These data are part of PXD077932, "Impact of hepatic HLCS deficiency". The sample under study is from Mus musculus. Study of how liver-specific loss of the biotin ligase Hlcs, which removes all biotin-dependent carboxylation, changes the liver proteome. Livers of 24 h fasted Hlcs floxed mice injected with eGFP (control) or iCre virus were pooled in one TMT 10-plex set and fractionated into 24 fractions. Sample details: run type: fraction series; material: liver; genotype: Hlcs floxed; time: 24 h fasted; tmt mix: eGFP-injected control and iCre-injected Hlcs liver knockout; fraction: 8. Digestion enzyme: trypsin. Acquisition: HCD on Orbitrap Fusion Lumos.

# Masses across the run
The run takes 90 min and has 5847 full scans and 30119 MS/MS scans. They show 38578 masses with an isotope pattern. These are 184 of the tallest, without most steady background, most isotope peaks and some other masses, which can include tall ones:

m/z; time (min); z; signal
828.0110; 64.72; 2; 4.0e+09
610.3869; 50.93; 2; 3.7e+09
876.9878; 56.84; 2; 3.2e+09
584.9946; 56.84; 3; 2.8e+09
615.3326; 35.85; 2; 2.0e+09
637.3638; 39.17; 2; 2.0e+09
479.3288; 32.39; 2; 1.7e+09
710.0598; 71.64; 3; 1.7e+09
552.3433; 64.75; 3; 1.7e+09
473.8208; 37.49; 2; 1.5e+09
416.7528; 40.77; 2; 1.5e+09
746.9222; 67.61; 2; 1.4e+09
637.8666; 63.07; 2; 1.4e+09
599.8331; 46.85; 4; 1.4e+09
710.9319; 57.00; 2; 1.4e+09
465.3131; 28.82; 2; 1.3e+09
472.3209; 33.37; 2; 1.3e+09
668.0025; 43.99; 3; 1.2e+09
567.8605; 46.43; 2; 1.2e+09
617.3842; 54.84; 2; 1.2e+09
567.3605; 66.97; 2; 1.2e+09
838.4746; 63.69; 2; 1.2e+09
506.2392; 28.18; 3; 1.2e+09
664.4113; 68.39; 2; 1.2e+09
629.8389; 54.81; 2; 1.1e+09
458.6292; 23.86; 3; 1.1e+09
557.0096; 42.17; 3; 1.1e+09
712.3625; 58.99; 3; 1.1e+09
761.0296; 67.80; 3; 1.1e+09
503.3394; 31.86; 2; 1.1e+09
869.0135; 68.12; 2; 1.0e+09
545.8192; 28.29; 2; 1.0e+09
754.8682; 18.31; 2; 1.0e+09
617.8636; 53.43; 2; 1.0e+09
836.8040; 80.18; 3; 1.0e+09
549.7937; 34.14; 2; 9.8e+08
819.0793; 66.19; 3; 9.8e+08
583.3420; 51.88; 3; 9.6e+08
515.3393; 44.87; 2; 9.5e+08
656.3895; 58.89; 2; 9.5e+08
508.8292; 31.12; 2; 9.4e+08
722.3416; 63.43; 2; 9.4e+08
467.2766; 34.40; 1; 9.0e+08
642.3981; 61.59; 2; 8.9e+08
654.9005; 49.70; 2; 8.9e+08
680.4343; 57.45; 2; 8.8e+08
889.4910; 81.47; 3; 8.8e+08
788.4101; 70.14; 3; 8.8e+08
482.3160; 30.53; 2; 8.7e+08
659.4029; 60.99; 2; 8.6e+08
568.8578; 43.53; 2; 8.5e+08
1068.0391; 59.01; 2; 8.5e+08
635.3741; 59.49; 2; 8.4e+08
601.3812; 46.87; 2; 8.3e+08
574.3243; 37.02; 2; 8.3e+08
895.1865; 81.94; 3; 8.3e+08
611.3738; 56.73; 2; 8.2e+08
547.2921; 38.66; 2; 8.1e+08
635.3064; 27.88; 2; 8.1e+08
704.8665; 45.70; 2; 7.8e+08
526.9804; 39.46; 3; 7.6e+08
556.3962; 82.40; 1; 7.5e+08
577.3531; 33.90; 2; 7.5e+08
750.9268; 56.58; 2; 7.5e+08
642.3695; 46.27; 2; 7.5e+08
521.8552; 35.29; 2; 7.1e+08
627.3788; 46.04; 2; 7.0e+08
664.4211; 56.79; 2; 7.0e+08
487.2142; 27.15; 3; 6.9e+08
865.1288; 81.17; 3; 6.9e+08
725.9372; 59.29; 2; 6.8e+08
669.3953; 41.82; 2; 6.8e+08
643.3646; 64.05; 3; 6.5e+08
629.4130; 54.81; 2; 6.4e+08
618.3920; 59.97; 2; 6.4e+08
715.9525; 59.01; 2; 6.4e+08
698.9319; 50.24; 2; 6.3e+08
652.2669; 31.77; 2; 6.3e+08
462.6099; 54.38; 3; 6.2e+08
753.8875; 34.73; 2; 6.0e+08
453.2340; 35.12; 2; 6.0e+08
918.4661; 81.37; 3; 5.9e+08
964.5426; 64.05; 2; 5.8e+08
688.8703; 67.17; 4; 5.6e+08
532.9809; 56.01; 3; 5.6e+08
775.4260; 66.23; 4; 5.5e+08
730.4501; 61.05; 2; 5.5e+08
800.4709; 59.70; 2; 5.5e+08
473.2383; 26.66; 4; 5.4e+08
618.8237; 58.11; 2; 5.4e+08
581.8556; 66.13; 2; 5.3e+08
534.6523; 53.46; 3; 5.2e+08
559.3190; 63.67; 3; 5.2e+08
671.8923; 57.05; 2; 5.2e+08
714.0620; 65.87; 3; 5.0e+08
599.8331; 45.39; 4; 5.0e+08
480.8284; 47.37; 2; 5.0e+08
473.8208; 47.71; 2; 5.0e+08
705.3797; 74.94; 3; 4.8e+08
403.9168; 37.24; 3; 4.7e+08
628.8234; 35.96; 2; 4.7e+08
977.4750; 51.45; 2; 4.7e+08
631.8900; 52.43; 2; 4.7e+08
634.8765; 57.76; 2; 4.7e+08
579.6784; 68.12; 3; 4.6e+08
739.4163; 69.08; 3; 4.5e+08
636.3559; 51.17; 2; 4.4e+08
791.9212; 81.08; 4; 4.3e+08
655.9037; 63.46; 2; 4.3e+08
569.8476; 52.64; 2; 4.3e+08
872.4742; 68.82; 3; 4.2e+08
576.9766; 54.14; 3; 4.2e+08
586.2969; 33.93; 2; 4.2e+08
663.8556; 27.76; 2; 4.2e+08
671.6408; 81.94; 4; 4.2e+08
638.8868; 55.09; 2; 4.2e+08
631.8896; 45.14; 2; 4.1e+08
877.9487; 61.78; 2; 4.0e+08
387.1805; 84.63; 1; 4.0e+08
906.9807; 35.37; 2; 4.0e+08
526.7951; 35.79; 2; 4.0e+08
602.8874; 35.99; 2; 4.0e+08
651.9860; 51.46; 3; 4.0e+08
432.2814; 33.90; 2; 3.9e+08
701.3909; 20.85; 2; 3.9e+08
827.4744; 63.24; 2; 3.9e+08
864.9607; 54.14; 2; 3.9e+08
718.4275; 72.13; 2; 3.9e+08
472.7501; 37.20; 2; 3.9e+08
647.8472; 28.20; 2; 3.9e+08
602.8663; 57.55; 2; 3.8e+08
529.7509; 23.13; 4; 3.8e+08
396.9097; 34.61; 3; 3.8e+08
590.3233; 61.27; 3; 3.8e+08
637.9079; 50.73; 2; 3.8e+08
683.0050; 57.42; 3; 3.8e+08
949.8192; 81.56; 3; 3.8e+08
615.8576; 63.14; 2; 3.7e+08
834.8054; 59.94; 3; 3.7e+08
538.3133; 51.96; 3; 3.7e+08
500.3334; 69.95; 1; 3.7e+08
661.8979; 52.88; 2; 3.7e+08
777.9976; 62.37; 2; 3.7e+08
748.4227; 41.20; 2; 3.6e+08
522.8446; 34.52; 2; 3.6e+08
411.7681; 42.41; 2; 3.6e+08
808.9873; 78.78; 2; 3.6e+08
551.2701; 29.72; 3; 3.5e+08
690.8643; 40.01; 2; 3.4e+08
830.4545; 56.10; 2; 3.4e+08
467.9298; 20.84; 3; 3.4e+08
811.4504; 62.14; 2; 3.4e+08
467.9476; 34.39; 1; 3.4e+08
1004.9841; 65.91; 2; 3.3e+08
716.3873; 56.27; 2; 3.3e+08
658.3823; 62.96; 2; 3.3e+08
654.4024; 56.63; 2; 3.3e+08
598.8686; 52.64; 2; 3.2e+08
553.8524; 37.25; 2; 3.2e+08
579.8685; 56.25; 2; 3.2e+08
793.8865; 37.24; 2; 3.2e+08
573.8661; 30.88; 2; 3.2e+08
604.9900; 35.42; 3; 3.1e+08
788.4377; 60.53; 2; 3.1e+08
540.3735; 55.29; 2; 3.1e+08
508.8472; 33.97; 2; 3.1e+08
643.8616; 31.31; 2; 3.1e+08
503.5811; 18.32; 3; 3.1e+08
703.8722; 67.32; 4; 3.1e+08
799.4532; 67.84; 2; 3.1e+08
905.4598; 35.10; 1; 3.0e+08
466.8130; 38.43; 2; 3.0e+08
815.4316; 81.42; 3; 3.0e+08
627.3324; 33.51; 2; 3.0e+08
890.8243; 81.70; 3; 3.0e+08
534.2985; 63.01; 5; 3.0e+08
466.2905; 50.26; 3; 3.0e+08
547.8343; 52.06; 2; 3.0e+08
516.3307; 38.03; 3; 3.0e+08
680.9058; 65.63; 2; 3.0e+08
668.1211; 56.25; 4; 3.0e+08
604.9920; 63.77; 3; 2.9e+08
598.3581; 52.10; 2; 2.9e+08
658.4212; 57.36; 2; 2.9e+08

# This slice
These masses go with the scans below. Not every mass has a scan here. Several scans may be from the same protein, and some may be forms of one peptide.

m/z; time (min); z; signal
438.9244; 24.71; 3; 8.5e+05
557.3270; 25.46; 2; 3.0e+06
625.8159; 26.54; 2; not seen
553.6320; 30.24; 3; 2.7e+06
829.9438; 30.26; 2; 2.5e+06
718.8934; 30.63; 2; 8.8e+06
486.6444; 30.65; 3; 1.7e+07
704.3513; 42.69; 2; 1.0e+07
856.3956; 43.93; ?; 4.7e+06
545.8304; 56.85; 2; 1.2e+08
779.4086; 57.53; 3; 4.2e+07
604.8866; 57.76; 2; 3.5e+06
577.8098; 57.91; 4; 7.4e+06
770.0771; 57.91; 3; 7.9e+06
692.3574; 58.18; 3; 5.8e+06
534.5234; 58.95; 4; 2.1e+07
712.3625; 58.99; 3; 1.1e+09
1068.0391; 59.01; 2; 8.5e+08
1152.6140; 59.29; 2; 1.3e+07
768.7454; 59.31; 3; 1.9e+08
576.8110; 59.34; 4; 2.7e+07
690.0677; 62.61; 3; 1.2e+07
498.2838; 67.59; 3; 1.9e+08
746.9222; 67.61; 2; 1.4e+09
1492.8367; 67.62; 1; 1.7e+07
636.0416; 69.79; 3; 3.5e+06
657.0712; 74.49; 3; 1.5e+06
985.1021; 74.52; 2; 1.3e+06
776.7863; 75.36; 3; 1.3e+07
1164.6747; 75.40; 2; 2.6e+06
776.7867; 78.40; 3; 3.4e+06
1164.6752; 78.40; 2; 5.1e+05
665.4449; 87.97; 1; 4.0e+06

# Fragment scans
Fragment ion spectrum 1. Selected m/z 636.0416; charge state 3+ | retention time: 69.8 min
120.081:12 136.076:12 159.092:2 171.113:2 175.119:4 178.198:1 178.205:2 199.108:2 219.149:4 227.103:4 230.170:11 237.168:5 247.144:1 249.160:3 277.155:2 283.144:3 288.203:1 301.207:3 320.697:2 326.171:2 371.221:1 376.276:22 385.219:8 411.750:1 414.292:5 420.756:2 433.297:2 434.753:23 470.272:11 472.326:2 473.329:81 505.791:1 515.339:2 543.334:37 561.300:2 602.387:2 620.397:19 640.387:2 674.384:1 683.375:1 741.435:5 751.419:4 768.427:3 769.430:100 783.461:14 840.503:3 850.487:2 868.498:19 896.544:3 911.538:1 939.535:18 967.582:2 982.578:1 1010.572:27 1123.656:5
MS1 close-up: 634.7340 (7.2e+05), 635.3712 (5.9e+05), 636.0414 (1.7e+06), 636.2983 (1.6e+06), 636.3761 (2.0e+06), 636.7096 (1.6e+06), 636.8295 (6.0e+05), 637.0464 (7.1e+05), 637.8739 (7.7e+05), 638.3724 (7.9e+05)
Peak labels: 376.276 is y1, 473.329 is y2, 237.168 is y2++, 620.397 is y3, 783.461 is y4, 896.544 is y5, 967.582 is y6, 301.207 is b1, 414.292 is b2, 543.334 is b3, 640.387 is b4, 769.430 is b5, 868.498 is b6, 939.535 is b7, 1010.572 is b8, 1123.656 is b9, 602.387 is y3-H2O, 751.419 is b5-H2O, 850.487 is b6-H2O, 515.339 is a3, 741.435 is a5, 840.503 is a6, 911.538 is a7, 982.578 is a8, 171.113 is int VA, 199.108 is int EP-CO, 227.103 is int EP, 249.160 is int LY-CO, 277.155 is int LY, 326.171 is int PEV, 120.081 is immonium F, 136.076 is immonium Y, 230.170 is cleaved tag
Putative peptide: [TMT6plex]-ALEPEVAALYFPK[TMT6plex]
P(correct): 99%
Source protein: Phosphatidate phosphatase LPIN2 (Lpin2, Q99PI5)

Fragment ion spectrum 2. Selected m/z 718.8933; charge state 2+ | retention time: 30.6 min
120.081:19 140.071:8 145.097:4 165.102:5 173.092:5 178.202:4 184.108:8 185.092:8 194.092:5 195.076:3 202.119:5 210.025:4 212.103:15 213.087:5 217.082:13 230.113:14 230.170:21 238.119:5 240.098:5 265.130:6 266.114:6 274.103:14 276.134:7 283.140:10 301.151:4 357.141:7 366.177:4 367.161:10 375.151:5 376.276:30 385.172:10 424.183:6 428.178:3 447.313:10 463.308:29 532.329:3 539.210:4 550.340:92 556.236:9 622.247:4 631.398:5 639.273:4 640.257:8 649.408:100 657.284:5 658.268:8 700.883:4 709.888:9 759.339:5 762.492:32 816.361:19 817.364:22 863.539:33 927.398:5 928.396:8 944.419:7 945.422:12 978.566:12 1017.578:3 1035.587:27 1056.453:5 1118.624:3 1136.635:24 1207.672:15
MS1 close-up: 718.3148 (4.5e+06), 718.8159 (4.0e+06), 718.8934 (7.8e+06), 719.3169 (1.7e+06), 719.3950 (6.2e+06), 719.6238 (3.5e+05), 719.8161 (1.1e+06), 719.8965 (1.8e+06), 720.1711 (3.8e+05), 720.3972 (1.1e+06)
Peak labels: 376.276 is y1, 463.308 is y2, 550.340 is y3, 649.408 is y4, 762.492 is y5, 863.539 is y6, 978.566 is y7, 1035.587 is y8, 1136.635 is y9, 1207.672 is y10, 230.113 is b2, 301.151 is b3, 532.329 is y3-H2O, 631.398 is y4-H2O, 1017.578 is y8-H2O, 1118.624 is y9-H2O, 212.103 is b2-H2O, 213.087 is b2-NH3, 283.140 is b3-H2O, 385.172 is b4-NH3, 556.236 is b6-H2O, 657.284 is b7-H2O, 658.268 is b7-NH3, 202.119 is a2, 709.888 is precursor-H2O++, 145.097 is int TA-CO, 173.092 is int TA, 217.082 is int DT, 274.103 is int TGD, 375.151 is int TGDT, 230.170 is cleaved tag
Putative peptide: QTATGDTIVSSK[TMT6plex]
P(correct): 99%
Source protein: Ribosome-releasing factor 2, mitochondrial (Gfm2, Q8R2Q4)

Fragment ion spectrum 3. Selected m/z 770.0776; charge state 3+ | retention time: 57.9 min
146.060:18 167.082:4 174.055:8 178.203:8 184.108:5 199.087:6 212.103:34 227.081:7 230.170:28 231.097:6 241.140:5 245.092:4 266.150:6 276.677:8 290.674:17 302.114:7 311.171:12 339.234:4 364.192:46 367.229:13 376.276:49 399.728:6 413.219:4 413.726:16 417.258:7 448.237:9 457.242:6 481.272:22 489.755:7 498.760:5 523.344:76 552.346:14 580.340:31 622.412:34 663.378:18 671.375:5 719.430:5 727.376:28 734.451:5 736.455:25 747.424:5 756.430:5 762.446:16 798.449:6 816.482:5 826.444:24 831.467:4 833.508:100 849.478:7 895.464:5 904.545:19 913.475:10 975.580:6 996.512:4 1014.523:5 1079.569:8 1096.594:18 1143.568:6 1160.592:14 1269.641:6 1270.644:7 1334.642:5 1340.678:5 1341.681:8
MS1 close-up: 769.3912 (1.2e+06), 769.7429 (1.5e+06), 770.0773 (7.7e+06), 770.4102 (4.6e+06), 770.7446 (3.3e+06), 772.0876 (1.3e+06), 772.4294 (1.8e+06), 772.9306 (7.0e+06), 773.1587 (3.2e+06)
Peak labels: 376.276 is y1, 523.344 is y2, 622.412 is y3, 736.455 is y4, 833.508 is y5, 417.258 is y5++, 904.545 is y6, 975.580 is y7, 367.229 is b1, 481.272 is b2, 241.140 is b2++, 580.340 is b3, 290.674 is b3++, 727.376 is b4, 364.192 is b4++, 826.444 is b5, 413.726 is b5++, 913.475 is b6, 457.242 is b6++, 1014.523 is b7, 1143.568 is b8, 719.430 is y4-NH3, 816.482 is y5-NH3, 663.378 is b4-CH4SO, 762.446 is b5-CH4SO, 849.478 is b6-CH4SO, 895.464 is b6-H2O, 448.237 is b6-H2O++, 996.512 is b7-H2O, 498.760 is b7-H2O++, 1079.569 is b8-CH4SO, 1269.641 is b9-CH4SO, 1340.678 is b10-CH4SO, 339.234 is a1, 552.346 is a3, 798.449 is a5, 184.108 is int PN-CO, 212.103 is int PN, 231.097 is int TE, 311.171 is int PNV, 230.170 is cleaved tag, 1270.644 is b9-CH4SO M+1
Putative peptide: [TMT6plex]-HNVM[Oxidation]VSTEW[Trp->Kynurenin]AAPNVFK[TMT6plex]
P(correct): 90%
Source protein: Selenium-binding protein 2 (Selenbp2, Q63836) (or a close relative)

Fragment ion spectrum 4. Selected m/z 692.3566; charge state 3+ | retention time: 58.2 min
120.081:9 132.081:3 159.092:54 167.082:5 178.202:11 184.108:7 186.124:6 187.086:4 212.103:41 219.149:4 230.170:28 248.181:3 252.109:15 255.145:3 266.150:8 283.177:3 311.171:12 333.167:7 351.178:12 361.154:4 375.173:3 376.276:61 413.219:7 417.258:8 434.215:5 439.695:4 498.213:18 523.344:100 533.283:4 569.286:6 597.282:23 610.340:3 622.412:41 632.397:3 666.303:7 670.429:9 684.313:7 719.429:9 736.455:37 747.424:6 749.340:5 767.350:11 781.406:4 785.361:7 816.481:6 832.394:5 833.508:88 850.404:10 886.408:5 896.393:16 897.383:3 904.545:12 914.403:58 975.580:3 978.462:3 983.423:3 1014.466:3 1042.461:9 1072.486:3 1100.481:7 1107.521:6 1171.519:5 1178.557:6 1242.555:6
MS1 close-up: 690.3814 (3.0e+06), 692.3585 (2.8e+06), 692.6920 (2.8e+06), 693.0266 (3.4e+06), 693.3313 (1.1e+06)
Against scan 3, this peptide measures about 233.16 Da lighter. The peaks in common include scan 3's y1, y2, y3, y4, y5, y5++, y6 and y7.
Peak labels: 376.276 is y1, 523.344 is y2, 622.412 is y3, 736.455 is y4, 833.508 is y5, 417.258 is y5++, 904.545 is y6, 975.580 is y7, 252.109 is b2, 351.178 is b3, 498.213 is b4, 597.282 is b5, 684.313 is b6, 785.361 is b7, 914.403 is b8, 1100.481 is b9, 1171.519 is b10, 1242.555 is b11, 850.404 is b15++, 719.429 is y4-NH3, 816.481 is y5-NH3, 333.167 is b3-H2O, 434.215 is b4-CH4SO, 533.283 is b5-CH4SO, 666.303 is b6-H2O, 767.350 is b7-H2O, 896.393 is b8-H2O, 897.383 is b8-NH3, 1107.521 is b10-CH4SO, 1178.557 is b11-CH4SO, 569.286 is a5, 886.408 is a8, 1072.486 is a9, 184.108 is int PN-CO, 212.103 is int PN, 311.171 is int PNV, 361.154 is int NVM[Oxidation], 120.081 is immonium F, 159.092 is immonium W, 230.170 is cleaved tag
Putative peptide: HNVM[Oxidation]VSTEWAAPNVFK[TMT6plex]
P(correct): 99%
Source protein: Selenium-binding protein 2 (Selenbp2, Q63836) (or a close relative)

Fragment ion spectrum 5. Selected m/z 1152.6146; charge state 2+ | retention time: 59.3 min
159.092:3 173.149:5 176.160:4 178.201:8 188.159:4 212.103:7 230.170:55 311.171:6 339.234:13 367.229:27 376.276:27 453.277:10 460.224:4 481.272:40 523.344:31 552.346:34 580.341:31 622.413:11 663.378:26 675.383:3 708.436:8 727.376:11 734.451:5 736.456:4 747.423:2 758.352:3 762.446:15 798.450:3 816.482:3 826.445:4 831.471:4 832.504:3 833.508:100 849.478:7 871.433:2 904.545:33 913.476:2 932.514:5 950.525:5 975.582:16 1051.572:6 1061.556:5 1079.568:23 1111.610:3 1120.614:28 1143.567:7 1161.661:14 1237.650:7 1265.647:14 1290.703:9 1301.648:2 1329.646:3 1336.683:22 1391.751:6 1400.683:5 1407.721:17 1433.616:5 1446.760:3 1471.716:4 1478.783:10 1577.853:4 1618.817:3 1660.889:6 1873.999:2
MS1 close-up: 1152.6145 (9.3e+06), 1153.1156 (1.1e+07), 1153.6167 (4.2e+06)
Against scan 4, the neutral mass is about 229.17 Da heavier. Recurring here: scan 4's y1, y2, y3, y4, y5, y6 and y7. Moved by the same mass: scan 4's b2 to 481.272, b3 to 580.341, b4 to 727.376, b5 to 826.445, b6 to 913.476.
Peak labels: 376.276 is y1, 523.344 is y2, 622.413 is y3, 736.456 is y4, 833.508 is y5, 904.545 is y6, 975.582 is y7, 1161.661 is y8, 1290.703 is y9, 1391.751 is y10, 1478.783 is y11, 1577.853 is y12, 367.229 is b1, 481.272 is b2, 580.341 is b3, 727.376 is b4, 826.445 is b5, 913.476 is b6, 1143.567 is b8, 1329.646 is b9, 1400.683 is b10, 1471.716 is b11, 816.482 is y5-NH3, 1660.889 is y13-CH4SO, 1873.999 is y15-CH4SO, 663.378 is b4-CH4SO, 762.446 is b5-CH4SO, 849.478 is b6-CH4SO, 950.525 is b7-CH4SO, 1079.568 is b8-CH4SO, 1265.647 is b9-CH4SO, 1336.683 is b10-CH4SO, 1407.721 is b11-CH4SO, 1618.817 is b13-CH4SO, 339.234 is a1, 453.277 is a2, 552.346 is a3, 798.450 is a5, 1301.648 is a9, 1120.614 is precursor-CH4SO++, 212.103 is int PN, 311.171 is int PNV, 460.224 is int NVM[Oxidation]V, 159.092 is immonium W, 230.170 is cleaved tag
Putative peptide: [TMT6plex]-HNVM[Oxidation]VSTEWAAPNVFK[TMT6plex]
P(correct): 99%
Source protein: Selenium-binding protein 2 (Selenbp2, Q63836) (or a close relative)

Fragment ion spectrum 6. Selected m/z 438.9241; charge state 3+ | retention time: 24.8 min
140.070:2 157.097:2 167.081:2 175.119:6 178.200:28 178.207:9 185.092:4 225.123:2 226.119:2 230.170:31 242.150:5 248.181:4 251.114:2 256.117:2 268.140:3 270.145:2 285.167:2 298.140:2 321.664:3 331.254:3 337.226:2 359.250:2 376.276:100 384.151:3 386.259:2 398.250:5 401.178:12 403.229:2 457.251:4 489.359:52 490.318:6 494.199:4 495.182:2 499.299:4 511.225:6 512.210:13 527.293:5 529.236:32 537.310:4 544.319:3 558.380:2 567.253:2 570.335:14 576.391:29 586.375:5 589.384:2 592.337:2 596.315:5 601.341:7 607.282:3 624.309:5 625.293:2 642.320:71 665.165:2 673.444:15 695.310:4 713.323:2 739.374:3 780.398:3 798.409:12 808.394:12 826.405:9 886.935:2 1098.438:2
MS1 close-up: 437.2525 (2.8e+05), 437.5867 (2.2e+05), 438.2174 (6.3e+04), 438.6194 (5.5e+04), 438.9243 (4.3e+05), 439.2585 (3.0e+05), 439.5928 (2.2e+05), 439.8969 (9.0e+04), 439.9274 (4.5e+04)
Peak labels: 376.276 is y1, 489.359 is y2, 576.391 is y3, 673.444 is y4, 337.226 is y4++, 537.310 is y7++, 601.341 is y8++, 242.150 is b2, 398.250 is b3, 527.293 is b4, 642.320 is b5, 321.664 is b5++, 739.374 is b6, 826.405 is b7, 359.250 is y1-NH3, 558.380 is y3-H2O, 592.337 is y8-H2O++, 225.123 is b2-NH3, 624.309 is b5-H2O, 625.293 is b5-NH3, 808.394 is b7-H2O, 499.299 is a4, 798.409 is a7, 157.097 is int PS-CO, 167.081 is int PS-H2O, 185.092 is int PS, 285.167 is int QR, 401.178 is int RED, 529.236 is int QRED, 230.170 is cleaved tag
Putative peptide: LQREDPSLK[TMT6plex]
P(correct): 99%
Source protein: Ribosome-releasing factor 2, mitochondrial (Gfm2, Q8R2Q4)

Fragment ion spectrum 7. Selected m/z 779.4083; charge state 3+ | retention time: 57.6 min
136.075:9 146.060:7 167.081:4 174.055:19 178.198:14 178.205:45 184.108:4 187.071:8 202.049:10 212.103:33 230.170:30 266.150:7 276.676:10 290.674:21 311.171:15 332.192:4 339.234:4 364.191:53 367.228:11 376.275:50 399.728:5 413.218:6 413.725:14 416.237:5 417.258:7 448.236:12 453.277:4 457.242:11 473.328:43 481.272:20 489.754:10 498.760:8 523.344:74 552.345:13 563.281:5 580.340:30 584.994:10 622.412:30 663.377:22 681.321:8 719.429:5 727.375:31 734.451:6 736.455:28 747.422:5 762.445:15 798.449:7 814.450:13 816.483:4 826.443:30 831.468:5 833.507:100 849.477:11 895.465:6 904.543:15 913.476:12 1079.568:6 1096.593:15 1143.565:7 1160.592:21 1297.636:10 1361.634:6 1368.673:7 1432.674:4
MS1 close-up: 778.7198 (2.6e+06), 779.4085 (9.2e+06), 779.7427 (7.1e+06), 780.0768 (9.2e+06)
Against scan 5, the neutral mass is about 31.99 Da heavier. The peaks in common include scan 5's b6, b8, y1, y2, y3, y4, y5 and y6. Moved by the same mass: scan 5's b9 to 1361.634, b10 to 1432.674.
Peak labels: 376.275 is y1, 523.344 is y2, 622.412 is y3, 736.455 is y4, 833.507 is y5, 417.258 is y5++, 904.543 is y6, 367.228 is b1, 481.272 is b2, 580.340 is b3, 290.674 is b3++, 727.375 is b4, 364.191 is b4++, 826.443 is b5, 413.725 is b5++, 913.476 is b6, 457.242 is b6++, 1143.565 is b8, 1361.634 is b9, 681.321 is b9++, 1432.674 is b10, 719.429 is y4-NH3, 816.483 is y5-NH3, 663.377 is b4-CH4SO, 762.445 is b5-CH4SO, 849.477 is b6-CH4SO, 895.465 is b6-H2O, 448.236 is b6-H2O++, 498.760 is b7-H2O++, 1079.568 is b8-CH4SO, 563.281 is b8-H2O++, 1297.636 is b9-CH4SO, 1368.673 is b10-CH4SO, 339.234 is a1, 453.277 is a2, 552.345 is a3, 798.449 is a5, 184.108 is int PN-CO, 212.103 is int PN, 311.171 is int PNV, 230.170 is cleaved tag
Putative peptide: [TMT6plex]-HNVM[Oxidation]VSTEW[Dioxidation]AAPNVFK[TMT6plex]
P(correct): 90%
Source protein: Selenium-binding protein 2 (Selenbp2, Q63836) (or a close relative)

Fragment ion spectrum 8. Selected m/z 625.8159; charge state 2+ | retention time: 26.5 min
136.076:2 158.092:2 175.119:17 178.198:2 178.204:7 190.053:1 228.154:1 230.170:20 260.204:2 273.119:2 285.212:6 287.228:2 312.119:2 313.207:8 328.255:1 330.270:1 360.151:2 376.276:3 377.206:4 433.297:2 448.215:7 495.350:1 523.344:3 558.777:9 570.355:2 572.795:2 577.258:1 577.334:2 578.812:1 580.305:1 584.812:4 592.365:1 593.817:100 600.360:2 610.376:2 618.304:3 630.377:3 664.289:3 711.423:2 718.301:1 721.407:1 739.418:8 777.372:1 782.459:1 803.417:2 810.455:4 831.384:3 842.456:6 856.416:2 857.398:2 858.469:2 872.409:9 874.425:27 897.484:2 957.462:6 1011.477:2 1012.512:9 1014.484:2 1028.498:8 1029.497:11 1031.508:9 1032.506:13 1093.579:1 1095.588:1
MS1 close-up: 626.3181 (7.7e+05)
Peak labels: 175.119 is y1, 448.215 is y4, 577.258 is y5, 664.289 is y6, 777.372 is y7, 874.425 is y8, 377.206 is b1, 803.417 is b5, 158.092 is y1-NH3, 273.119 is y2-NH3, 360.151 is y3-NH3, 856.416 is y8-H2O, 857.398 is y8-NH3, 523.344 is b3-CH4SO, 610.376 is b4-CH4SO, 739.418 is b5-CH4SO, 810.455 is b6-CH4SO, 897.484 is b7-CH4SO, 1012.512 is b8-CH4SO, 593.817 is precursor-CH4SO++, 230.170 is cleaved tag
Putative peptide: [TMT6plex]-M[Oxidation]PLSEASDR
P(correct): 99%
Source protein: Ribosome-releasing factor 2, mitochondrial (Gfm2, Q8R2Q4)

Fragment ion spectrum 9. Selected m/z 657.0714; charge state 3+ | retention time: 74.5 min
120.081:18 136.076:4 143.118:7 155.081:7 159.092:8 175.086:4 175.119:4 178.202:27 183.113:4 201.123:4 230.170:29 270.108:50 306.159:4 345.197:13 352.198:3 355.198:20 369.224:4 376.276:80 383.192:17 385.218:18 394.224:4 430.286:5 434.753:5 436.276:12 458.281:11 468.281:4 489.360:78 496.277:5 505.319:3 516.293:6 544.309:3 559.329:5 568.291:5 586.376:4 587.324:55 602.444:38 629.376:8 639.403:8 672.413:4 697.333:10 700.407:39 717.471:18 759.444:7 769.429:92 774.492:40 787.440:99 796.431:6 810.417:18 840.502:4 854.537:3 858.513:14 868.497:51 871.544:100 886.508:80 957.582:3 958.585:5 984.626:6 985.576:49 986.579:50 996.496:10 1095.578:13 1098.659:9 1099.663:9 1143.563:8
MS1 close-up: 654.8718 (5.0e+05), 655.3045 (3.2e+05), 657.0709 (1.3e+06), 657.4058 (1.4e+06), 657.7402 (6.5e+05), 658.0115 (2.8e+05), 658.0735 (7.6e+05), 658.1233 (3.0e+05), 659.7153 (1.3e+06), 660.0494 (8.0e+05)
Peak labels: 376.276 is y1, 489.360 is y2, 602.444 is y3, 717.471 is y4, 774.492 is y5, 871.544 is y6, 436.276 is y6++, 984.626 is y7, 345.197 is b1, 458.281 is b2, 587.324 is b3, 700.407 is b4, 787.440 is b5, 886.508 is b6, 985.576 is b7, 1098.659 is b8, 769.429 is b5-H2O, 868.497 is b6-H2O, 430.286 is a2, 559.329 is a3, 672.413 is a4, 759.444 is a5, 858.513 is a6, 957.582 is a7, 155.081 is int PG, 183.113 is int LS-H2O, 201.123 is int LS, 270.108 is int PGD, 383.192 is int LPGD, 496.277 is int PGDIL, 230.170 is cleaved tag, 986.579 is b7 M+1, 1099.663 is b8 M+1
Putative peptide: [TMT6plex]-DIELSVVLPGDILK[TMT6plex]
P(correct): 99%
Source protein: Cordon-bleu protein-like 1 (Cobll1, Q3UMF0)

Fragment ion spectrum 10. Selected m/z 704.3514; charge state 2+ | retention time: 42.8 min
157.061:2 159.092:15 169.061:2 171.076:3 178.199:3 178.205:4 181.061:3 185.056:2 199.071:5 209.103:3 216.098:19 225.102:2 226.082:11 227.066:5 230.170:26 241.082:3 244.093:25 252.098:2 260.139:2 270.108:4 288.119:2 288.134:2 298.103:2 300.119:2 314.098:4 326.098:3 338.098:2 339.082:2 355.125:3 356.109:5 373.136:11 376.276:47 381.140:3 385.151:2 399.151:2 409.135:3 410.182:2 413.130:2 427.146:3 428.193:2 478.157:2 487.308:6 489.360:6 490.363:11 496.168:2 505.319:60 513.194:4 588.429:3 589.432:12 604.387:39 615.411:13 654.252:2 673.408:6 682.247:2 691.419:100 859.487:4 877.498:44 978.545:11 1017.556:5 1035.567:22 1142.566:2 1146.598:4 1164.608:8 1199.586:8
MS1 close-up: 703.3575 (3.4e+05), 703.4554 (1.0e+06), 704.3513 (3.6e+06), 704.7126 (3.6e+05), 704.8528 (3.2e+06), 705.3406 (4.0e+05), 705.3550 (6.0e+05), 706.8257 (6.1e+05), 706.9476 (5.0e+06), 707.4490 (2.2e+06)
Peak labels: 376.276 is y1, 505.319 is y2, 604.387 is y3, 691.419 is y4, 877.498 is y5, 978.545 is y6, 1035.567 is y7, 1164.608 is y8, 244.093 is b2, 373.136 is b3, 487.308 is y2-H2O, 673.408 is y4-H2O, 859.487 is y5-H2O, 1017.556 is y7-H2O, 1146.598 is y8-H2O, 226.082 is b2-H2O, 227.066 is b2-NH3, 355.125 is b3-H2O, 356.109 is b3-NH3, 413.130 is b4-NH3, 513.194 is b5-H2O, 216.098 is a2, 260.139 is int TW-CO, 270.108 is int EGT-H2O, 288.119 is int EGT, 288.134 is int TW, 159.092 is immonium W, 230.170 is cleaved tag
Putative peptide: NEEGTWSVEK[TMT6plex]
P(correct): 99%
Source protein: Selenium-binding protein 2 (Selenbp2, Q63836)

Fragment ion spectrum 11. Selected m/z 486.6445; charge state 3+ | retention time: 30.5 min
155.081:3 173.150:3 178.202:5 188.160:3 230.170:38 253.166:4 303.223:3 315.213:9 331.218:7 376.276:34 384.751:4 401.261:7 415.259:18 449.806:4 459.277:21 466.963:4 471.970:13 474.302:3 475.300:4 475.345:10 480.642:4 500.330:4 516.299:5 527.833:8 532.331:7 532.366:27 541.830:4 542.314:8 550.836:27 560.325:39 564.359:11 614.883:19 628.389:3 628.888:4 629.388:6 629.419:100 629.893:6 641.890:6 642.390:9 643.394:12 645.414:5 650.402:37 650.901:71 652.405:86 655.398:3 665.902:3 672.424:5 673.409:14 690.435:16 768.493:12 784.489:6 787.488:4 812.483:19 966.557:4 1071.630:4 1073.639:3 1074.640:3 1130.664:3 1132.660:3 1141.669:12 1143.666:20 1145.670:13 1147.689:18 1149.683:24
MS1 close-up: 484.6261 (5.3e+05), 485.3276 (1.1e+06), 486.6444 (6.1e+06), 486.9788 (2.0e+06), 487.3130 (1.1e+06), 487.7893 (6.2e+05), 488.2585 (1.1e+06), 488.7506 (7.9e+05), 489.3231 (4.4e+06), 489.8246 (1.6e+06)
Peak labels: 376.276 is y1, 475.345 is y2, 532.366 is y3, 629.419 is y4, 315.213 is y4++, 449.806 is y6++, 500.330 is y7++, 564.359 is y8++, 331.218 is b1, 459.277 is b2, 560.325 is b3, 673.409 is b4, 415.259 is b5++, 541.830 is b8++, 768.493 is y5-NH3, 384.751 is y5-NH3++, 542.314 is b3-H2O, 655.398 is b4-H2O, 812.483 is b5-NH3, 966.557 is b7-NH3, 303.223 is a1, 532.331 is a3, 645.414 is a4, 480.642 is precursor-H2O+++, 155.081 is int PG, 230.170 is cleaved tag
Putative peptide: [TMT6plex]-TQTLRPGVK[TMT6plex]
P(correct): 99%
Source protein: Non-selective voltage-gated ion channel VDAC2 (Vdac2, Q60930) (or a close relative)

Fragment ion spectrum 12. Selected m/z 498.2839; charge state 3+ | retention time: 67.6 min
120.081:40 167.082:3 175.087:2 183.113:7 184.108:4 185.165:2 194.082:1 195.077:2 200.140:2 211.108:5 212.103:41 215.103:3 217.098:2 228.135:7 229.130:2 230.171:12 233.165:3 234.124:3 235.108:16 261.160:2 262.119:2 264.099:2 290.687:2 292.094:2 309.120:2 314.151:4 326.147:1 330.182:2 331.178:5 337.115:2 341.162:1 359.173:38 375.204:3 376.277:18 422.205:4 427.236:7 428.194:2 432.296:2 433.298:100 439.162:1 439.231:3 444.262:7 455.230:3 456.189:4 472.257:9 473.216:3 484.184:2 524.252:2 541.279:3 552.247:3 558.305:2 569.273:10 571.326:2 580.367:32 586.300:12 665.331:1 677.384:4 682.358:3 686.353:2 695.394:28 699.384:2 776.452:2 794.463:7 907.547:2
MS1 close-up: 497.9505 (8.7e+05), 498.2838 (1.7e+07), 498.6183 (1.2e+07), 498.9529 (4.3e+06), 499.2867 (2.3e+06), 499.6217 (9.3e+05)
Peak labels: 376.277 is y1, 433.298 is y2, 580.367 is y3, 290.687 is y3++, 695.394 is y4, 794.463 is y5, 907.547 is y6, 228.135 is b2, 439.231 is b4, 586.300 is b5, 699.384 is b6, 677.384 is y4-H2O, 776.452 is y5-H2O, 211.108 is b2-NH3, 422.205 is b4-NH3, 569.273 is b5-NH3, 682.358 is b6-NH3, 200.140 is a2, 558.305 is a5, 184.108 is int NP-CO, 212.103 is int NP, 215.103 is int VD, 233.165 is int FL-CO, 234.124 is int NF-CO, 261.160 is int FL, 262.119 is int NF, 326.147 is int NPN, 359.173 is int PNF, 375.204 is int NFL, 472.257 is int PNFL, 473.216 is int NPNF, 571.326 is int PNFLV, 686.353 is int PNFLVD, 120.081 is immonium F, 230.171 is cleaved tag
Putative peptide: LNPNFLVDFGK[TMT6plex]
P(correct): 99%
Source protein: Selenium-binding protein 2 (Selenbp2, Q63836) (or a close relative)

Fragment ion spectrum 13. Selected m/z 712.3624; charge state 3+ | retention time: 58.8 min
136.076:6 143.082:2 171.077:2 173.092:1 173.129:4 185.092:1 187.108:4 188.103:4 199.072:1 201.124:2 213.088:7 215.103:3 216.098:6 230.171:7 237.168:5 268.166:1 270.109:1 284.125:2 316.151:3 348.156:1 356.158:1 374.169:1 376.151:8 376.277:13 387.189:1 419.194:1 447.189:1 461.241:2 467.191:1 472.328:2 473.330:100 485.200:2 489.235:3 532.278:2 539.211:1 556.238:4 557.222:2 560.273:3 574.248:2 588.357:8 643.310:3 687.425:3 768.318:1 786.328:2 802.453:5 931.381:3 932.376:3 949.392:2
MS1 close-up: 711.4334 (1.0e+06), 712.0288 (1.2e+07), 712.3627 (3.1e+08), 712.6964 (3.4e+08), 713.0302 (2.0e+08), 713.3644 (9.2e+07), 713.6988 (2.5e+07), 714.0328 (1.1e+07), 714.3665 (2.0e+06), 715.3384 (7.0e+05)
Peak labels: 376.277 is y1, 473.330 is y2, 237.168 is y2++, 588.357 is y3, 687.425 is y4, 802.453 is y5, 216.098 is b2, 374.169 is b4, 574.248 is b6, 786.328 is b8, 949.392 is b9, 199.072 is b2-NH3, 356.158 is b4-H2O, 485.200 is b5-H2O, 556.238 is b6-H2O, 557.222 is b6-NH3, 768.318 is b8-H2O, 931.381 is b9-H2O, 188.103 is a2, 173.092 is int AT, 173.129 is int TV-CO, 185.092 is int PD-CO, 187.108 is int VD-CO, 201.124 is int TV, 213.088 is int PD, 215.103 is int VD, 284.125 is int APD, 316.151 is int TVD, 376.151 is int PDY, 387.189 is int ATVD, 447.189 is int APDY, 489.235 is int PDYL, 560.273 is int PDYLA, 136.076 is immonium Y, 230.171 is cleaved tag, 932.376 is b9-H2O M+1
Putative peptide: NTGTEAPDYLATVDVDPK[TMT6plex]
P(correct): 99%
Source protein: Selenium-binding protein 2 (Selenbp2, Q63836) (or a close relative)

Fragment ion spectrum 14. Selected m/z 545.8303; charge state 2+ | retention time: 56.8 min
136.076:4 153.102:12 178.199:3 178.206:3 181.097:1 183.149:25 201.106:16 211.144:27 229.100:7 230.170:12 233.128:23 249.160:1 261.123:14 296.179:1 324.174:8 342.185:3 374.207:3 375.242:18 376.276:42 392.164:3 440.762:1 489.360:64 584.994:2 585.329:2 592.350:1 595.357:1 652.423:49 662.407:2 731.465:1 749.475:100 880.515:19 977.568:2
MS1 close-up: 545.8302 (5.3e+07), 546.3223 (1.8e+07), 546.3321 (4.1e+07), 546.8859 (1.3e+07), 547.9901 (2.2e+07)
Peak labels: 376.276 is y1, 489.360 is y2, 652.423 is y3, 749.475 is y4, 375.242 is y4++, 880.515 is y5, 440.762 is y5++, 977.568 is y6, 211.144 is b2, 342.185 is b3, 731.465 is y4-H2O, 324.174 is b3-H2O, 183.149 is a2, 201.106 is int PM-CO, 229.100 is int PM, 233.128 is int PY-CO, 261.123 is int PY, 374.207 is int PYL, 392.164 is int MPY, 136.076 is immonium Y, 230.170 is cleaved tag
Putative peptide: LPMPYLK[TMT6plex]
P(correct): 99%
Source protein: Selenium-binding protein 2 (Selenbp2, Q63836) (or a close relative)

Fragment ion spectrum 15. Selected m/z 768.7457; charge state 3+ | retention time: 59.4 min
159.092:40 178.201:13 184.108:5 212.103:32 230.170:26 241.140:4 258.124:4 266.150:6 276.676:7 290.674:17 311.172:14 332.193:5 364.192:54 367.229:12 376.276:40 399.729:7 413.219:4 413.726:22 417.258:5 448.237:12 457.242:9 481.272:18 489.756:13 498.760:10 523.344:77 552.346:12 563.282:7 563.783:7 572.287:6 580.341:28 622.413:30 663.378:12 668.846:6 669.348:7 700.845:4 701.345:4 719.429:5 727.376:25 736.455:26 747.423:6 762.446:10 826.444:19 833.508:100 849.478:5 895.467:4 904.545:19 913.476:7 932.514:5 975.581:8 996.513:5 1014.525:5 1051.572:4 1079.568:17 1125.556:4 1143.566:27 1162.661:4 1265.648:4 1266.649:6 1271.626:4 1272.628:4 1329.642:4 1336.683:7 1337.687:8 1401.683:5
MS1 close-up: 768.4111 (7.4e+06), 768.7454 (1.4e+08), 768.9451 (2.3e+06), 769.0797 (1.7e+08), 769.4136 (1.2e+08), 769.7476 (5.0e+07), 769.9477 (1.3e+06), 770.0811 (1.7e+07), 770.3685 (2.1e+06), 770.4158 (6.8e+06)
Same neutral mass as scan 5, in a different charge state and at about the same time. Recurring here: scan 5's b9, y1, y2, y3, y4, y5, y6 and y7.
Peak labels: 376.276 is y1, 523.344 is y2, 622.413 is y3, 736.455 is y4, 833.508 is y5, 417.258 is y5++, 904.545 is y6, 975.581 is y7, 367.229 is b1, 481.272 is b2, 241.140 is b2++, 580.341 is b3, 290.674 is b3++, 727.376 is b4, 364.192 is b4++, 826.444 is b5, 413.726 is b5++, 913.476 is b6, 457.242 is b6++, 1014.525 is b7, 1143.566 is b8, 572.287 is b8++, 1329.642 is b9, 700.845 is b10++, 719.429 is y4-NH3, 663.378 is b4-CH4SO, 762.446 is b5-CH4SO, 849.478 is b6-CH4SO, 895.467 is b6-H2O, 448.237 is b6-H2O++, 996.513 is b7-H2O, 498.760 is b7-H2O++, 1079.568 is b8-CH4SO, 1125.556 is b8-H2O, 563.282 is b8-H2O++, 1265.648 is b9-CH4SO, 1336.683 is b10-CH4SO, 552.346 is a3, 184.108 is int PN-CO, 212.103 is int PN, 258.124 is int WA, 311.172 is int PNV, 159.092 is immonium W, 230.170 is cleaved tag, 563.783 is b8-H2O++ M+1, 701.345 is b10++ M+1, 1266.649 is b9-CH4SO M+1, 1337.687 is b10-CH4SO M+1
Putative peptide: [TMT6plex]-HNVM[Oxidation]VSTEWAAPNVFK[TMT6plex]
P(correct): 99%
Source protein: Selenium-binding protein 2 (Selenbp2, Q63836) (or a close relative)

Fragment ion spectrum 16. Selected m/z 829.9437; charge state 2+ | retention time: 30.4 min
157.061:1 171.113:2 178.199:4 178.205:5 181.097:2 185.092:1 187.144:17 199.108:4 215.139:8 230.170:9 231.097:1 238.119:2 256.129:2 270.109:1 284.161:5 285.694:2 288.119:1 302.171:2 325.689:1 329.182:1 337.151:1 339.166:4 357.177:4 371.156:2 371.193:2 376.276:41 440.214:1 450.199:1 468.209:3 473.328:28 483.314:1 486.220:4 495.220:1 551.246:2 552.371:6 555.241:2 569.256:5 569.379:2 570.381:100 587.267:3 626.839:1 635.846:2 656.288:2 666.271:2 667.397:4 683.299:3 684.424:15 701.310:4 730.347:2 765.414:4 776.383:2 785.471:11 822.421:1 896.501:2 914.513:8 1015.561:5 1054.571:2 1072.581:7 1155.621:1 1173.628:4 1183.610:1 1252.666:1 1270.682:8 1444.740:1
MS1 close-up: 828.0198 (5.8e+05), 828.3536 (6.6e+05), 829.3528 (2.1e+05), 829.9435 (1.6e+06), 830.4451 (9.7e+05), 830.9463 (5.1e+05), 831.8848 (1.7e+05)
Peak labels: 376.276 is y1, 473.328 is y2, 570.381 is y3, 684.424 is y4, 785.471 is y5, 914.513 is y6, 1015.561 is y7, 1072.581 is y8, 1173.628 is y9, 1270.682 is y10, 635.846 is y10++, 1444.740 is y12, 215.139 is b2, 302.171 is b3, 552.371 is y3-H2O, 667.397 is y4-NH3, 896.501 is y6-H2O, 1054.571 is y8-H2O, 1155.621 is y9-H2O, 1252.666 is y10-H2O, 626.839 is y10-H2O++, 284.161 is b3-H2O, 371.193 is b4-H2O, 187.144 is a2, 171.113 is int PT-CO, 181.097 is int PT-H2O, 185.092 is int SP, 199.108 is int PT, 231.097 is int TE, 238.119 is int PTG-H2O, 256.129 is int PTG, 270.109 is int GTE-H2O, 288.119 is int GTE, 357.177 is int PTGT, 486.220 is int PTGTE, 587.267 is int PTGTET, 230.170 is cleaved tag
Putative peptide: TLSSPTGTETNPPK[TMT6plex]
P(correct): 99%
Source protein: Cordon-bleu protein-like 1 (Cobll1, Q3UMF0)

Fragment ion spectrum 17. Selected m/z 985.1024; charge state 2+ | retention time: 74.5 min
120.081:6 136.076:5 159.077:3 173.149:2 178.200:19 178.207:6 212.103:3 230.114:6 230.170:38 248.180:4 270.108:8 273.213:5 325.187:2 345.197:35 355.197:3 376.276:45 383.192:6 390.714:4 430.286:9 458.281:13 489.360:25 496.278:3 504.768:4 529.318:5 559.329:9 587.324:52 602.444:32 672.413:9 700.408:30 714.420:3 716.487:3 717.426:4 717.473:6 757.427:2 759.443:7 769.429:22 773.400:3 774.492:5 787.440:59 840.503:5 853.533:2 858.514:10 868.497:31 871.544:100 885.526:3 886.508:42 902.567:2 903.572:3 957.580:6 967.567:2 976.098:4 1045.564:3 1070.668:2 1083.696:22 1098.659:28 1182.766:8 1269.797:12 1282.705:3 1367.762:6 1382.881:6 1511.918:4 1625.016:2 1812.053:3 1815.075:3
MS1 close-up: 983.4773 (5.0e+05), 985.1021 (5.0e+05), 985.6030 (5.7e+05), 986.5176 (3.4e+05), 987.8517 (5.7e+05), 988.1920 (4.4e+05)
The same neutral mass as scan 9, in a different charge state and at about the same time. Shared peaks include scan 9's b6, b8, y1, y2, y3, y4, y5 and y6.
Peak labels: 376.276 is y1, 489.360 is y2, 602.444 is y3, 717.473 is y4, 774.492 is y5, 871.544 is y6, 1083.696 is y8, 1182.766 is y9, 1269.797 is y10, 1382.881 is y11, 1511.918 is y12, 1625.016 is y13, 345.197 is b1, 458.281 is b2, 587.324 is b3, 700.408 is b4, 787.440 is b5, 886.508 is b6, 1098.659 is b8, 1367.762 is b11, 853.533 is y6-H2O, 769.429 is b5-H2O, 868.497 is b6-H2O, 967.567 is b7-H2O, 430.286 is a2, 559.329 is a3, 672.413 is a4, 759.443 is a5, 858.514 is a6, 1070.668 is a8, 976.098 is precursor-H2O++, 270.108 is int PGD, 383.192 is int LPGD, 496.278 is int PGDIL, 230.170 is cleaved tag
Putative peptide: [TMT6plex]-DIELSVVLPGDILK[TMT6plex]
P(correct): 99%
Source protein: Cordon-bleu protein-like 1 (Cobll1, Q3UMF0)

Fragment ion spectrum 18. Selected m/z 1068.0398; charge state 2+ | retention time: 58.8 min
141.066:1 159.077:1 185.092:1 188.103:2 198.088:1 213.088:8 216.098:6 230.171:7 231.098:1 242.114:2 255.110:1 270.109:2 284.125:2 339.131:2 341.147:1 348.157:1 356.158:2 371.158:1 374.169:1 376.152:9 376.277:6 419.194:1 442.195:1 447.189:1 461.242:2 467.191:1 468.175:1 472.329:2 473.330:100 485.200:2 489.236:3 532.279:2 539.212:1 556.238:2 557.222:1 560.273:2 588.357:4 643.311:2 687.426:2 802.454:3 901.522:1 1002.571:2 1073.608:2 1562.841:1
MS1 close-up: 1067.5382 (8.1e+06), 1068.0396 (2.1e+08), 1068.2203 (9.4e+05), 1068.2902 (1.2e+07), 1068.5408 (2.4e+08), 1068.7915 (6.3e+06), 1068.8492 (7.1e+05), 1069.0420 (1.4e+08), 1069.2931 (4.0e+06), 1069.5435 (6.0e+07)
The same neutral mass as scan 13, in a different charge state and at about the same time. Recurring here: that scan's b2, b4, y1, y2, y3, y4 and y5.
Peak labels: 376.277 is y1, 473.330 is y2, 588.357 is y3, 687.426 is y4, 802.454 is y5, 901.522 is y6, 1002.571 is y7, 1073.608 is y8, 216.098 is b2, 374.169 is b4, 198.088 is b2-H2O, 255.110 is b3-H2O, 356.158 is b4-H2O, 485.200 is b5-H2O, 556.238 is b6-H2O, 557.222 is b6-NH3, 188.103 is a2, 141.066 is int TG-H2O, 159.077 is int TG, 185.092 is int PD-CO, 213.088 is int PD, 231.098 is int TE, 284.125 is int APD, 376.152 is int PDY, 447.189 is int APDY, 489.236 is int PDYL, 560.273 is int PDYLA, 230.171 is cleaved tag
Putative peptide: NTGTEAPDYLATVDVDPK[TMT6plex]
P(correct): 99%
Source protein: Selenium-binding protein 2 (Selenbp2, Q63836) (or a close relative)

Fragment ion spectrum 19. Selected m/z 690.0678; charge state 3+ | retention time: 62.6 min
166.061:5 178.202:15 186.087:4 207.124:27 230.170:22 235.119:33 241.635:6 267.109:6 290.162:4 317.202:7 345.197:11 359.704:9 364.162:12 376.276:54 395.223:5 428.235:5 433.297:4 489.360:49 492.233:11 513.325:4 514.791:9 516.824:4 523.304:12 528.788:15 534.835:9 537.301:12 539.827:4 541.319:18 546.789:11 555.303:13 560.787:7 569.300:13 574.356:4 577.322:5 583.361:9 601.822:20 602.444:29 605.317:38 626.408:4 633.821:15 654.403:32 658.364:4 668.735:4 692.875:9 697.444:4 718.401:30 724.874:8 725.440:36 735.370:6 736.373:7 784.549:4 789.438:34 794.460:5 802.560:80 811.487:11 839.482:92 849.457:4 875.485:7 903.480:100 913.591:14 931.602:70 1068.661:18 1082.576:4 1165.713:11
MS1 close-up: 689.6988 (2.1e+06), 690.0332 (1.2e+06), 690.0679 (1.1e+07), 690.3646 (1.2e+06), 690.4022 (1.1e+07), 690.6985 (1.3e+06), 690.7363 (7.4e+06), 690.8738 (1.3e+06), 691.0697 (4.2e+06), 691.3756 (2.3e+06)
Peak labels: 376.276 is y1, 489.360 is y2, 602.444 is y3, 802.560 is y5, 931.602 is y6, 1068.661 is y7, 534.835 is y7++, 1165.713 is y8, 583.361 is y8++, 345.197 is b1, 492.233 is b2, 605.317 is b3, 718.401 is b4, 789.438 is b5, 903.480 is b6, 569.300 is b8++, 633.821 is b9++, 784.549 is y5-H2O, 913.591 is y6-H2O, 574.356 is y8-H2O++, 428.235 is b2-CH4SO, 541.319 is b3-CH4SO, 654.403 is b4-CH4SO, 725.440 is b5-CH4SO, 839.482 is b6-CH4SO, 560.787 is b8-NH3++, 724.874 is b11-H2O++, 317.202 is a1, 577.322 is a3, 875.485 is a6, 668.735 is precursor-CH4SO+++, 186.087 is int AN, 207.124 is int PH-CO, 235.119 is int PH, 267.109 is int HE, 364.162 is int PHE, 230.170 is cleaved tag
Putative peptide: [TMT6plex]-DM[Oxidation]LLANPHELSLLK[TMT6plex]
P(correct): 99%
Source protein: Protein DDI1 homolog 2 (Ddi2, A2ADY9)

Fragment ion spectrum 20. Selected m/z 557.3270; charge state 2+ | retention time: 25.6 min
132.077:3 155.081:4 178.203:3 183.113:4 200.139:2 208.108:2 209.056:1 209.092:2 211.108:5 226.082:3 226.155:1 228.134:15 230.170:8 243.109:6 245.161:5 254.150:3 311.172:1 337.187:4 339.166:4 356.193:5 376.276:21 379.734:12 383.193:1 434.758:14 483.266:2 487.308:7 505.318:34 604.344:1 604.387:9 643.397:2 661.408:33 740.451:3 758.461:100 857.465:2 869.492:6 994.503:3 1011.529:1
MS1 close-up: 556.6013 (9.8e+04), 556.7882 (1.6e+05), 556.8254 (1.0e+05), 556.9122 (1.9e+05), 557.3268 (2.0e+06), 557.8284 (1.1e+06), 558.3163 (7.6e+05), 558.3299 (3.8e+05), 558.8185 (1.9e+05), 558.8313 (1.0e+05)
Peak labels: 376.276 is y1, 505.318 is y2, 604.387 is y3, 661.408 is y4, 758.461 is y5, 379.734 is y5++, 228.134 is b2, 356.193 is b3, 487.308 is y2-H2O, 643.397 is y4-H2O, 740.451 is y5-H2O, 869.492 is y6-NH3, 434.758 is y6-H2O++, 211.108 is b2-NH3, 339.166 is b3-NH3, 200.139 is a2, 155.081 is int PG, 243.109 is int NQ, 254.150 is int PGV, 383.193 is int PGVE, 230.170 is cleaved tag
Putative peptide: LNQPGVEK[TMT6plex]
P(correct): 99%
Source protein: Cordon-bleu protein-like 1 (Cobll1, Q3UMF0)

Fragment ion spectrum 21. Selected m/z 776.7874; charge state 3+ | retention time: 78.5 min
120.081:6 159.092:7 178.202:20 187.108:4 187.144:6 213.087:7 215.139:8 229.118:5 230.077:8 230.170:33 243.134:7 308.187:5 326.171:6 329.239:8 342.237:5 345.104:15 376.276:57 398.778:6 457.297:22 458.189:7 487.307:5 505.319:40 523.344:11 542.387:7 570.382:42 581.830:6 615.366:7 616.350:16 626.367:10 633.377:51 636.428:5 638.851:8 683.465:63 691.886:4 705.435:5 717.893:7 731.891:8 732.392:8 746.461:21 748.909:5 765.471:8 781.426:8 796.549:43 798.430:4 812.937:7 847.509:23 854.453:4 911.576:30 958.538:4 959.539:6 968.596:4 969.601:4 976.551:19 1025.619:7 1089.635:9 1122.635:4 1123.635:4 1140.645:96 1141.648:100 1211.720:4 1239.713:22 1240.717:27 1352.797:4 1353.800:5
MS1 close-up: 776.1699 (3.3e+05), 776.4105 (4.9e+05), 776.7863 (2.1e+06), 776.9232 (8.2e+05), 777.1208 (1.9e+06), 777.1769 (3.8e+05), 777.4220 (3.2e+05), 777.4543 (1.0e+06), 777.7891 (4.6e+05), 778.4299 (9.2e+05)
Peak labels: 376.276 is y1, 505.319 is y2, 633.377 is y3, 746.461 is y4, 847.509 is y5, 976.551 is y6, 1089.635 is y7, 329.239 is b1, 457.297 is b2, 570.382 is b3, 683.465 is b4, 796.549 is b5, 911.576 is b6, 968.596 is b7, 1025.619 is b8, 1140.645 is b9, 1239.713 is b10, 1352.797 is b11, 487.307 is y2-H2O, 615.366 is y3-H2O, 616.350 is y3-NH3, 308.187 is y3-H2O++, 958.538 is y6-H2O, 1122.635 is b9-H2O, 542.387 is a3, 1211.720 is a10, 187.144 is int TL-CO, 215.139 is int TL, 229.118 is int LN[Deamidated], 230.077 is int N[Deamidated]GG, 243.134 is int LE, 345.104 is int N[Deamidated]GGD, 230.170 is cleaved tag, 969.601 is b7 M+1, 1123.635 is b9-H2O M+1, 1141.648 is b9 M+1, 1240.717 is b10 M+1, 1353.800 is b11 M+1
Putative peptide: [TMT6plex]-VQLLLN[Deamidated]GGDVLETLQEK[TMT6plex]
P(correct): 99%
Source protein: Glutamate--cysteine ligase catalytic subunit (Gclc, P97494)

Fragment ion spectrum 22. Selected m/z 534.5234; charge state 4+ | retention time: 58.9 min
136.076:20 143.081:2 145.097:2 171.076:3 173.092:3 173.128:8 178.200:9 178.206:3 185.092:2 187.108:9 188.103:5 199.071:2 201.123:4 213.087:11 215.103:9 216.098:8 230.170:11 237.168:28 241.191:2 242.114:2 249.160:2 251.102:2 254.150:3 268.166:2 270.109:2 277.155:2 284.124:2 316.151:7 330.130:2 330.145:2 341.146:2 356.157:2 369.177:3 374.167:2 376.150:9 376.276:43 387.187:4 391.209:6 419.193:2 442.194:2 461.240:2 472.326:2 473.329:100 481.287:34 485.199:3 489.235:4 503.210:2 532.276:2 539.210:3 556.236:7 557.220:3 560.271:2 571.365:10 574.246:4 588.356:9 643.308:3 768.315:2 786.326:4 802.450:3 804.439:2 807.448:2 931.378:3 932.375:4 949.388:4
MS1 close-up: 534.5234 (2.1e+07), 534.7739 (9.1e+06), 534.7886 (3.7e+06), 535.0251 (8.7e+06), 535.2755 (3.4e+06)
The same neutral mass as scan 18, at another charge and at about the same time. The peaks in common include scan 18's b2, b4, y1, y2, y3 and y5.
Peak labels: 376.276 is y1, 473.329 is y2, 237.168 is y2++, 588.356 is y3, 802.450 is y5, 216.098 is b2, 374.167 is b4, 503.210 is b5, 574.246 is b6, 786.326 is b8, 949.388 is b9, 199.071 is b2-NH3, 356.157 is b4-H2O, 485.199 is b5-H2O, 556.236 is b6-H2O, 557.220 is b6-NH3, 768.315 is b8-H2O, 931.378 is b9-H2O, 188.103 is a2, 145.097 is int AT-CO, 173.092 is int AT, 173.128 is int TV-CO, 185.092 is int PD-CO, 187.108 is int VD-CO, 201.123 is int TV, 213.087 is int PD, 215.103 is int VD, 249.160 is int YL-CO, 277.155 is int YL, 284.124 is int APD, 316.151 is int TVD, 330.130 is int DVD, 376.150 is int PDY, 387.187 is int ATVD, 489.235 is int PDYL, 560.271 is int PDYLA, 136.076 is immonium Y, 230.170 is cleaved tag, 932.375 is b9-H2O M+1
Putative peptide: NTGTEAPDYLATVDVDPK[TMT6plex]
P(correct): 99%
Source protein: Selenium-binding protein 2 (Selenbp2, Q63836) (or a close relative)

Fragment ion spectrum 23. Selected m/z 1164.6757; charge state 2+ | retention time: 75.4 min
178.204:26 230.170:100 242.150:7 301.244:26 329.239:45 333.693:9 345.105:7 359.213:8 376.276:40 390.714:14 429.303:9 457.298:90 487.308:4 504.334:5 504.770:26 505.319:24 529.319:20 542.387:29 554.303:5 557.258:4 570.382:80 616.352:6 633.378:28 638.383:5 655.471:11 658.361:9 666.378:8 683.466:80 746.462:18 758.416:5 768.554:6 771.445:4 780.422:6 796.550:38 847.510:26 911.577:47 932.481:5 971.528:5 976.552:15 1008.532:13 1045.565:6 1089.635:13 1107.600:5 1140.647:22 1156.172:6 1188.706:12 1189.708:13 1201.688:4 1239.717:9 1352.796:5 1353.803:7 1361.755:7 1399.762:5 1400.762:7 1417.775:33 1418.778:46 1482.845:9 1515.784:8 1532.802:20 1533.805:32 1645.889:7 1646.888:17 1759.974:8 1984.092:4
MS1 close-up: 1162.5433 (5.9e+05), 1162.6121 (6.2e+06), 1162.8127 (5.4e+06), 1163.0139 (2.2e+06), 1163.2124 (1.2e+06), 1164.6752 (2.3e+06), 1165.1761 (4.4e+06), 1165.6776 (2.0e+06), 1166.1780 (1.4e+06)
Same neutral mass as scan 21, at another charge, but 3 min earlier. Recurring here: that scan's b11, y1, y2, y3, y4, y5, y6 and y7.
Peak labels: 376.276 is y1, 505.319 is y2, 633.378 is y3, 746.462 is y4, 847.510 is y5, 976.552 is y6, 1089.635 is y7, 1188.706 is y8, 1417.775 is y11, 1532.802 is y12, 1645.889 is y13, 329.239 is b1, 457.298 is b2, 570.382 is b3, 683.466 is b4, 796.550 is b5, 911.577 is b6, 1140.647 is b9, 1239.717 is b10, 1352.796 is b11, 487.308 is y2-H2O, 616.352 is y3-NH3, 1399.762 is y11-H2O, 1515.784 is y12-NH3, 301.244 is a1, 429.303 is a2, 542.387 is a3, 655.471 is a4, 768.554 is a5, 1156.172 is precursor-NH3++, 242.150 is int QL, 345.105 is int N[Deamidated]GGD, 230.170 is cleaved tag, 1189.708 is y8 M+1, 1353.803 is b11 M+1, 1400.762 is y11-H2O M+1, 1418.778 is y11 M+1, 1533.805 is y12 M+1
Putative peptide: [TMT6plex]-VQLLLN[Deamidated]GGDVLETLQEK[TMT6plex]
P(correct): 99%
Source protein: Glutamate--cysteine ligase catalytic subunit (Gclc, P97494)

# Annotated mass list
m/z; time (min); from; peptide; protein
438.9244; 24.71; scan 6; LQREDPSLK[TMT6plex]; Gfm2
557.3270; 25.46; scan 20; LNQPGVEK[TMT6plex]; Cobll1
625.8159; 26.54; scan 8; [TMT6plex]-M[Oxidation]PLSEASDR; Gfm2
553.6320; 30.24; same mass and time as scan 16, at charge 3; TLSSPTGTETNPPK[TMT6plex]; Cobll1
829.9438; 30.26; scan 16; TLSSPTGTETNPPK[TMT6plex]; Cobll1
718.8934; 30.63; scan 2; QTATGDTIVSSK[TMT6plex]; Gfm2
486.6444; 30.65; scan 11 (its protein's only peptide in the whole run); [TMT6plex]-TQTLRPGVK[TMT6plex]; Vdac2 (or a close relative) (rests on one peptide)
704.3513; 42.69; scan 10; NEEGTWSVEK[TMT6plex]; Selenbp2
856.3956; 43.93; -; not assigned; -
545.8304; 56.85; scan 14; LPMPYLK[TMT6plex]; Selenbp2 (or a close relative)
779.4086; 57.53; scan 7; [TMT6plex]-HNVM[Oxidation]VSTEW[Dioxidation]AAPNVFK[TMT6plex]; Selenbp2 (or a close relative)
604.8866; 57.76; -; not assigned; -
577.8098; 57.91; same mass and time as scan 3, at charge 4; [TMT6plex]-HNVM[Oxidation]VSTEW[Trp->Kynurenin]AAPNVFK[TMT6plex]; Selenbp2 (or a close relative)
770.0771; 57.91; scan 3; [TMT6plex]-HNVM[Oxidation]VSTEW[Trp->Kynurenin]AAPNVFK[TMT6plex]; Selenbp2 (or a close relative)
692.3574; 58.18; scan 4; HNVM[Oxidation]VSTEWAAPNVFK[TMT6plex]; Selenbp2 (or a close relative)
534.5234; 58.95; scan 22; NTGTEAPDYLATVDVDPK[TMT6plex]; Selenbp2 (or a close relative)
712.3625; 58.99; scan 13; NTGTEAPDYLATVDVDPK[TMT6plex]; Selenbp2 (or a close relative)
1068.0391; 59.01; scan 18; NTGTEAPDYLATVDVDPK[TMT6plex]; Selenbp2 (or a close relative)
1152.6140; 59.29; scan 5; [TMT6plex]-HNVM[Oxidation]VSTEWAAPNVFK[TMT6plex]; Selenbp2 (or a close relative)
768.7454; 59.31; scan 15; [TMT6plex]-HNVM[Oxidation]VSTEWAAPNVFK[TMT6plex]; Selenbp2 (or a close relative)
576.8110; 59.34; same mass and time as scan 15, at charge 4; [TMT6plex]-HNVM[Oxidation]VSTEWAAPNVFK[TMT6plex]; Selenbp2 (or a close relative)
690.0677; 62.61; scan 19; [TMT6plex]-DM[Oxidation]LLANPHELSLLK[TMT6plex]; Ddi2
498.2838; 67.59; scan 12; LNPNFLVDFGK[TMT6plex]; Selenbp2 (or a close relative)
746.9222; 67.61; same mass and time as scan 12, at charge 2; LNPNFLVDFGK[TMT6plex]; Selenbp2 (or a close relative)
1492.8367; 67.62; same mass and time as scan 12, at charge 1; LNPNFLVDFGK[TMT6plex]; Selenbp2 (or a close relative)
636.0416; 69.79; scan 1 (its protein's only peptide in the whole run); [TMT6plex]-ALEPEVAALYFPK[TMT6plex]; Lpin2 (rests on one peptide)
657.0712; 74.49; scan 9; [TMT6plex]-DIELSVVLPGDILK[TMT6plex]; Cobll1
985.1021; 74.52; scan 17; [TMT6plex]-DIELSVVLPGDILK[TMT6plex]; Cobll1
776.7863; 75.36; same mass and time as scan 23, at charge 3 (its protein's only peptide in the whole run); [TMT6plex]-VQLLLN[Deamidated]GGDVLETLQEK[TMT6plex]; Gclc (rests on one peptide)
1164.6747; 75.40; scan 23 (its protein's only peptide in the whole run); [TMT6plex]-VQLLLN[Deamidated]GGDVLETLQEK[TMT6plex]; Gclc (rests on one peptide)
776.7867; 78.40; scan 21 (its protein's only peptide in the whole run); [TMT6plex]-VQLLLN[Deamidated]GGDVLETLQEK[TMT6plex]; Gclc (rests on one peptide)
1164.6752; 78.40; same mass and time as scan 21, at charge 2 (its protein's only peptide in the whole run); [TMT6plex]-VQLLLN[Deamidated]GGDVLETLQEK[TMT6plex]; Gclc (rests on one peptide)
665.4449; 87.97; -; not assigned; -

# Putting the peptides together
- Scans 2, 6 and 8: 3 peptides of Ribosome-releasing factor 2, mitochondrial (Gfm2, Q8R2Q4). These scans cover residues 259-267, 440-451 and 511-519 of its 779 residues.
- Scans 3, 4, 5, 7, 10, 12, 13, 14, 15, 18 and 22: 5 peptides of Selenium-binding protein 2 (Selenbp2, Q63836). These scans cover residues 35-52, 63-69, 196-211, 280-289 and 438-448 of its 472 residues. 4 of the peptides could also come from a close relative.
- Scans 9, 16, 17 and 20: 3 peptides of Cordon-bleu protein-like 1 (Cobll1, Q3UMF0). These scans cover residues 101-114, 673-680 and 894-907 of its 1273 residues.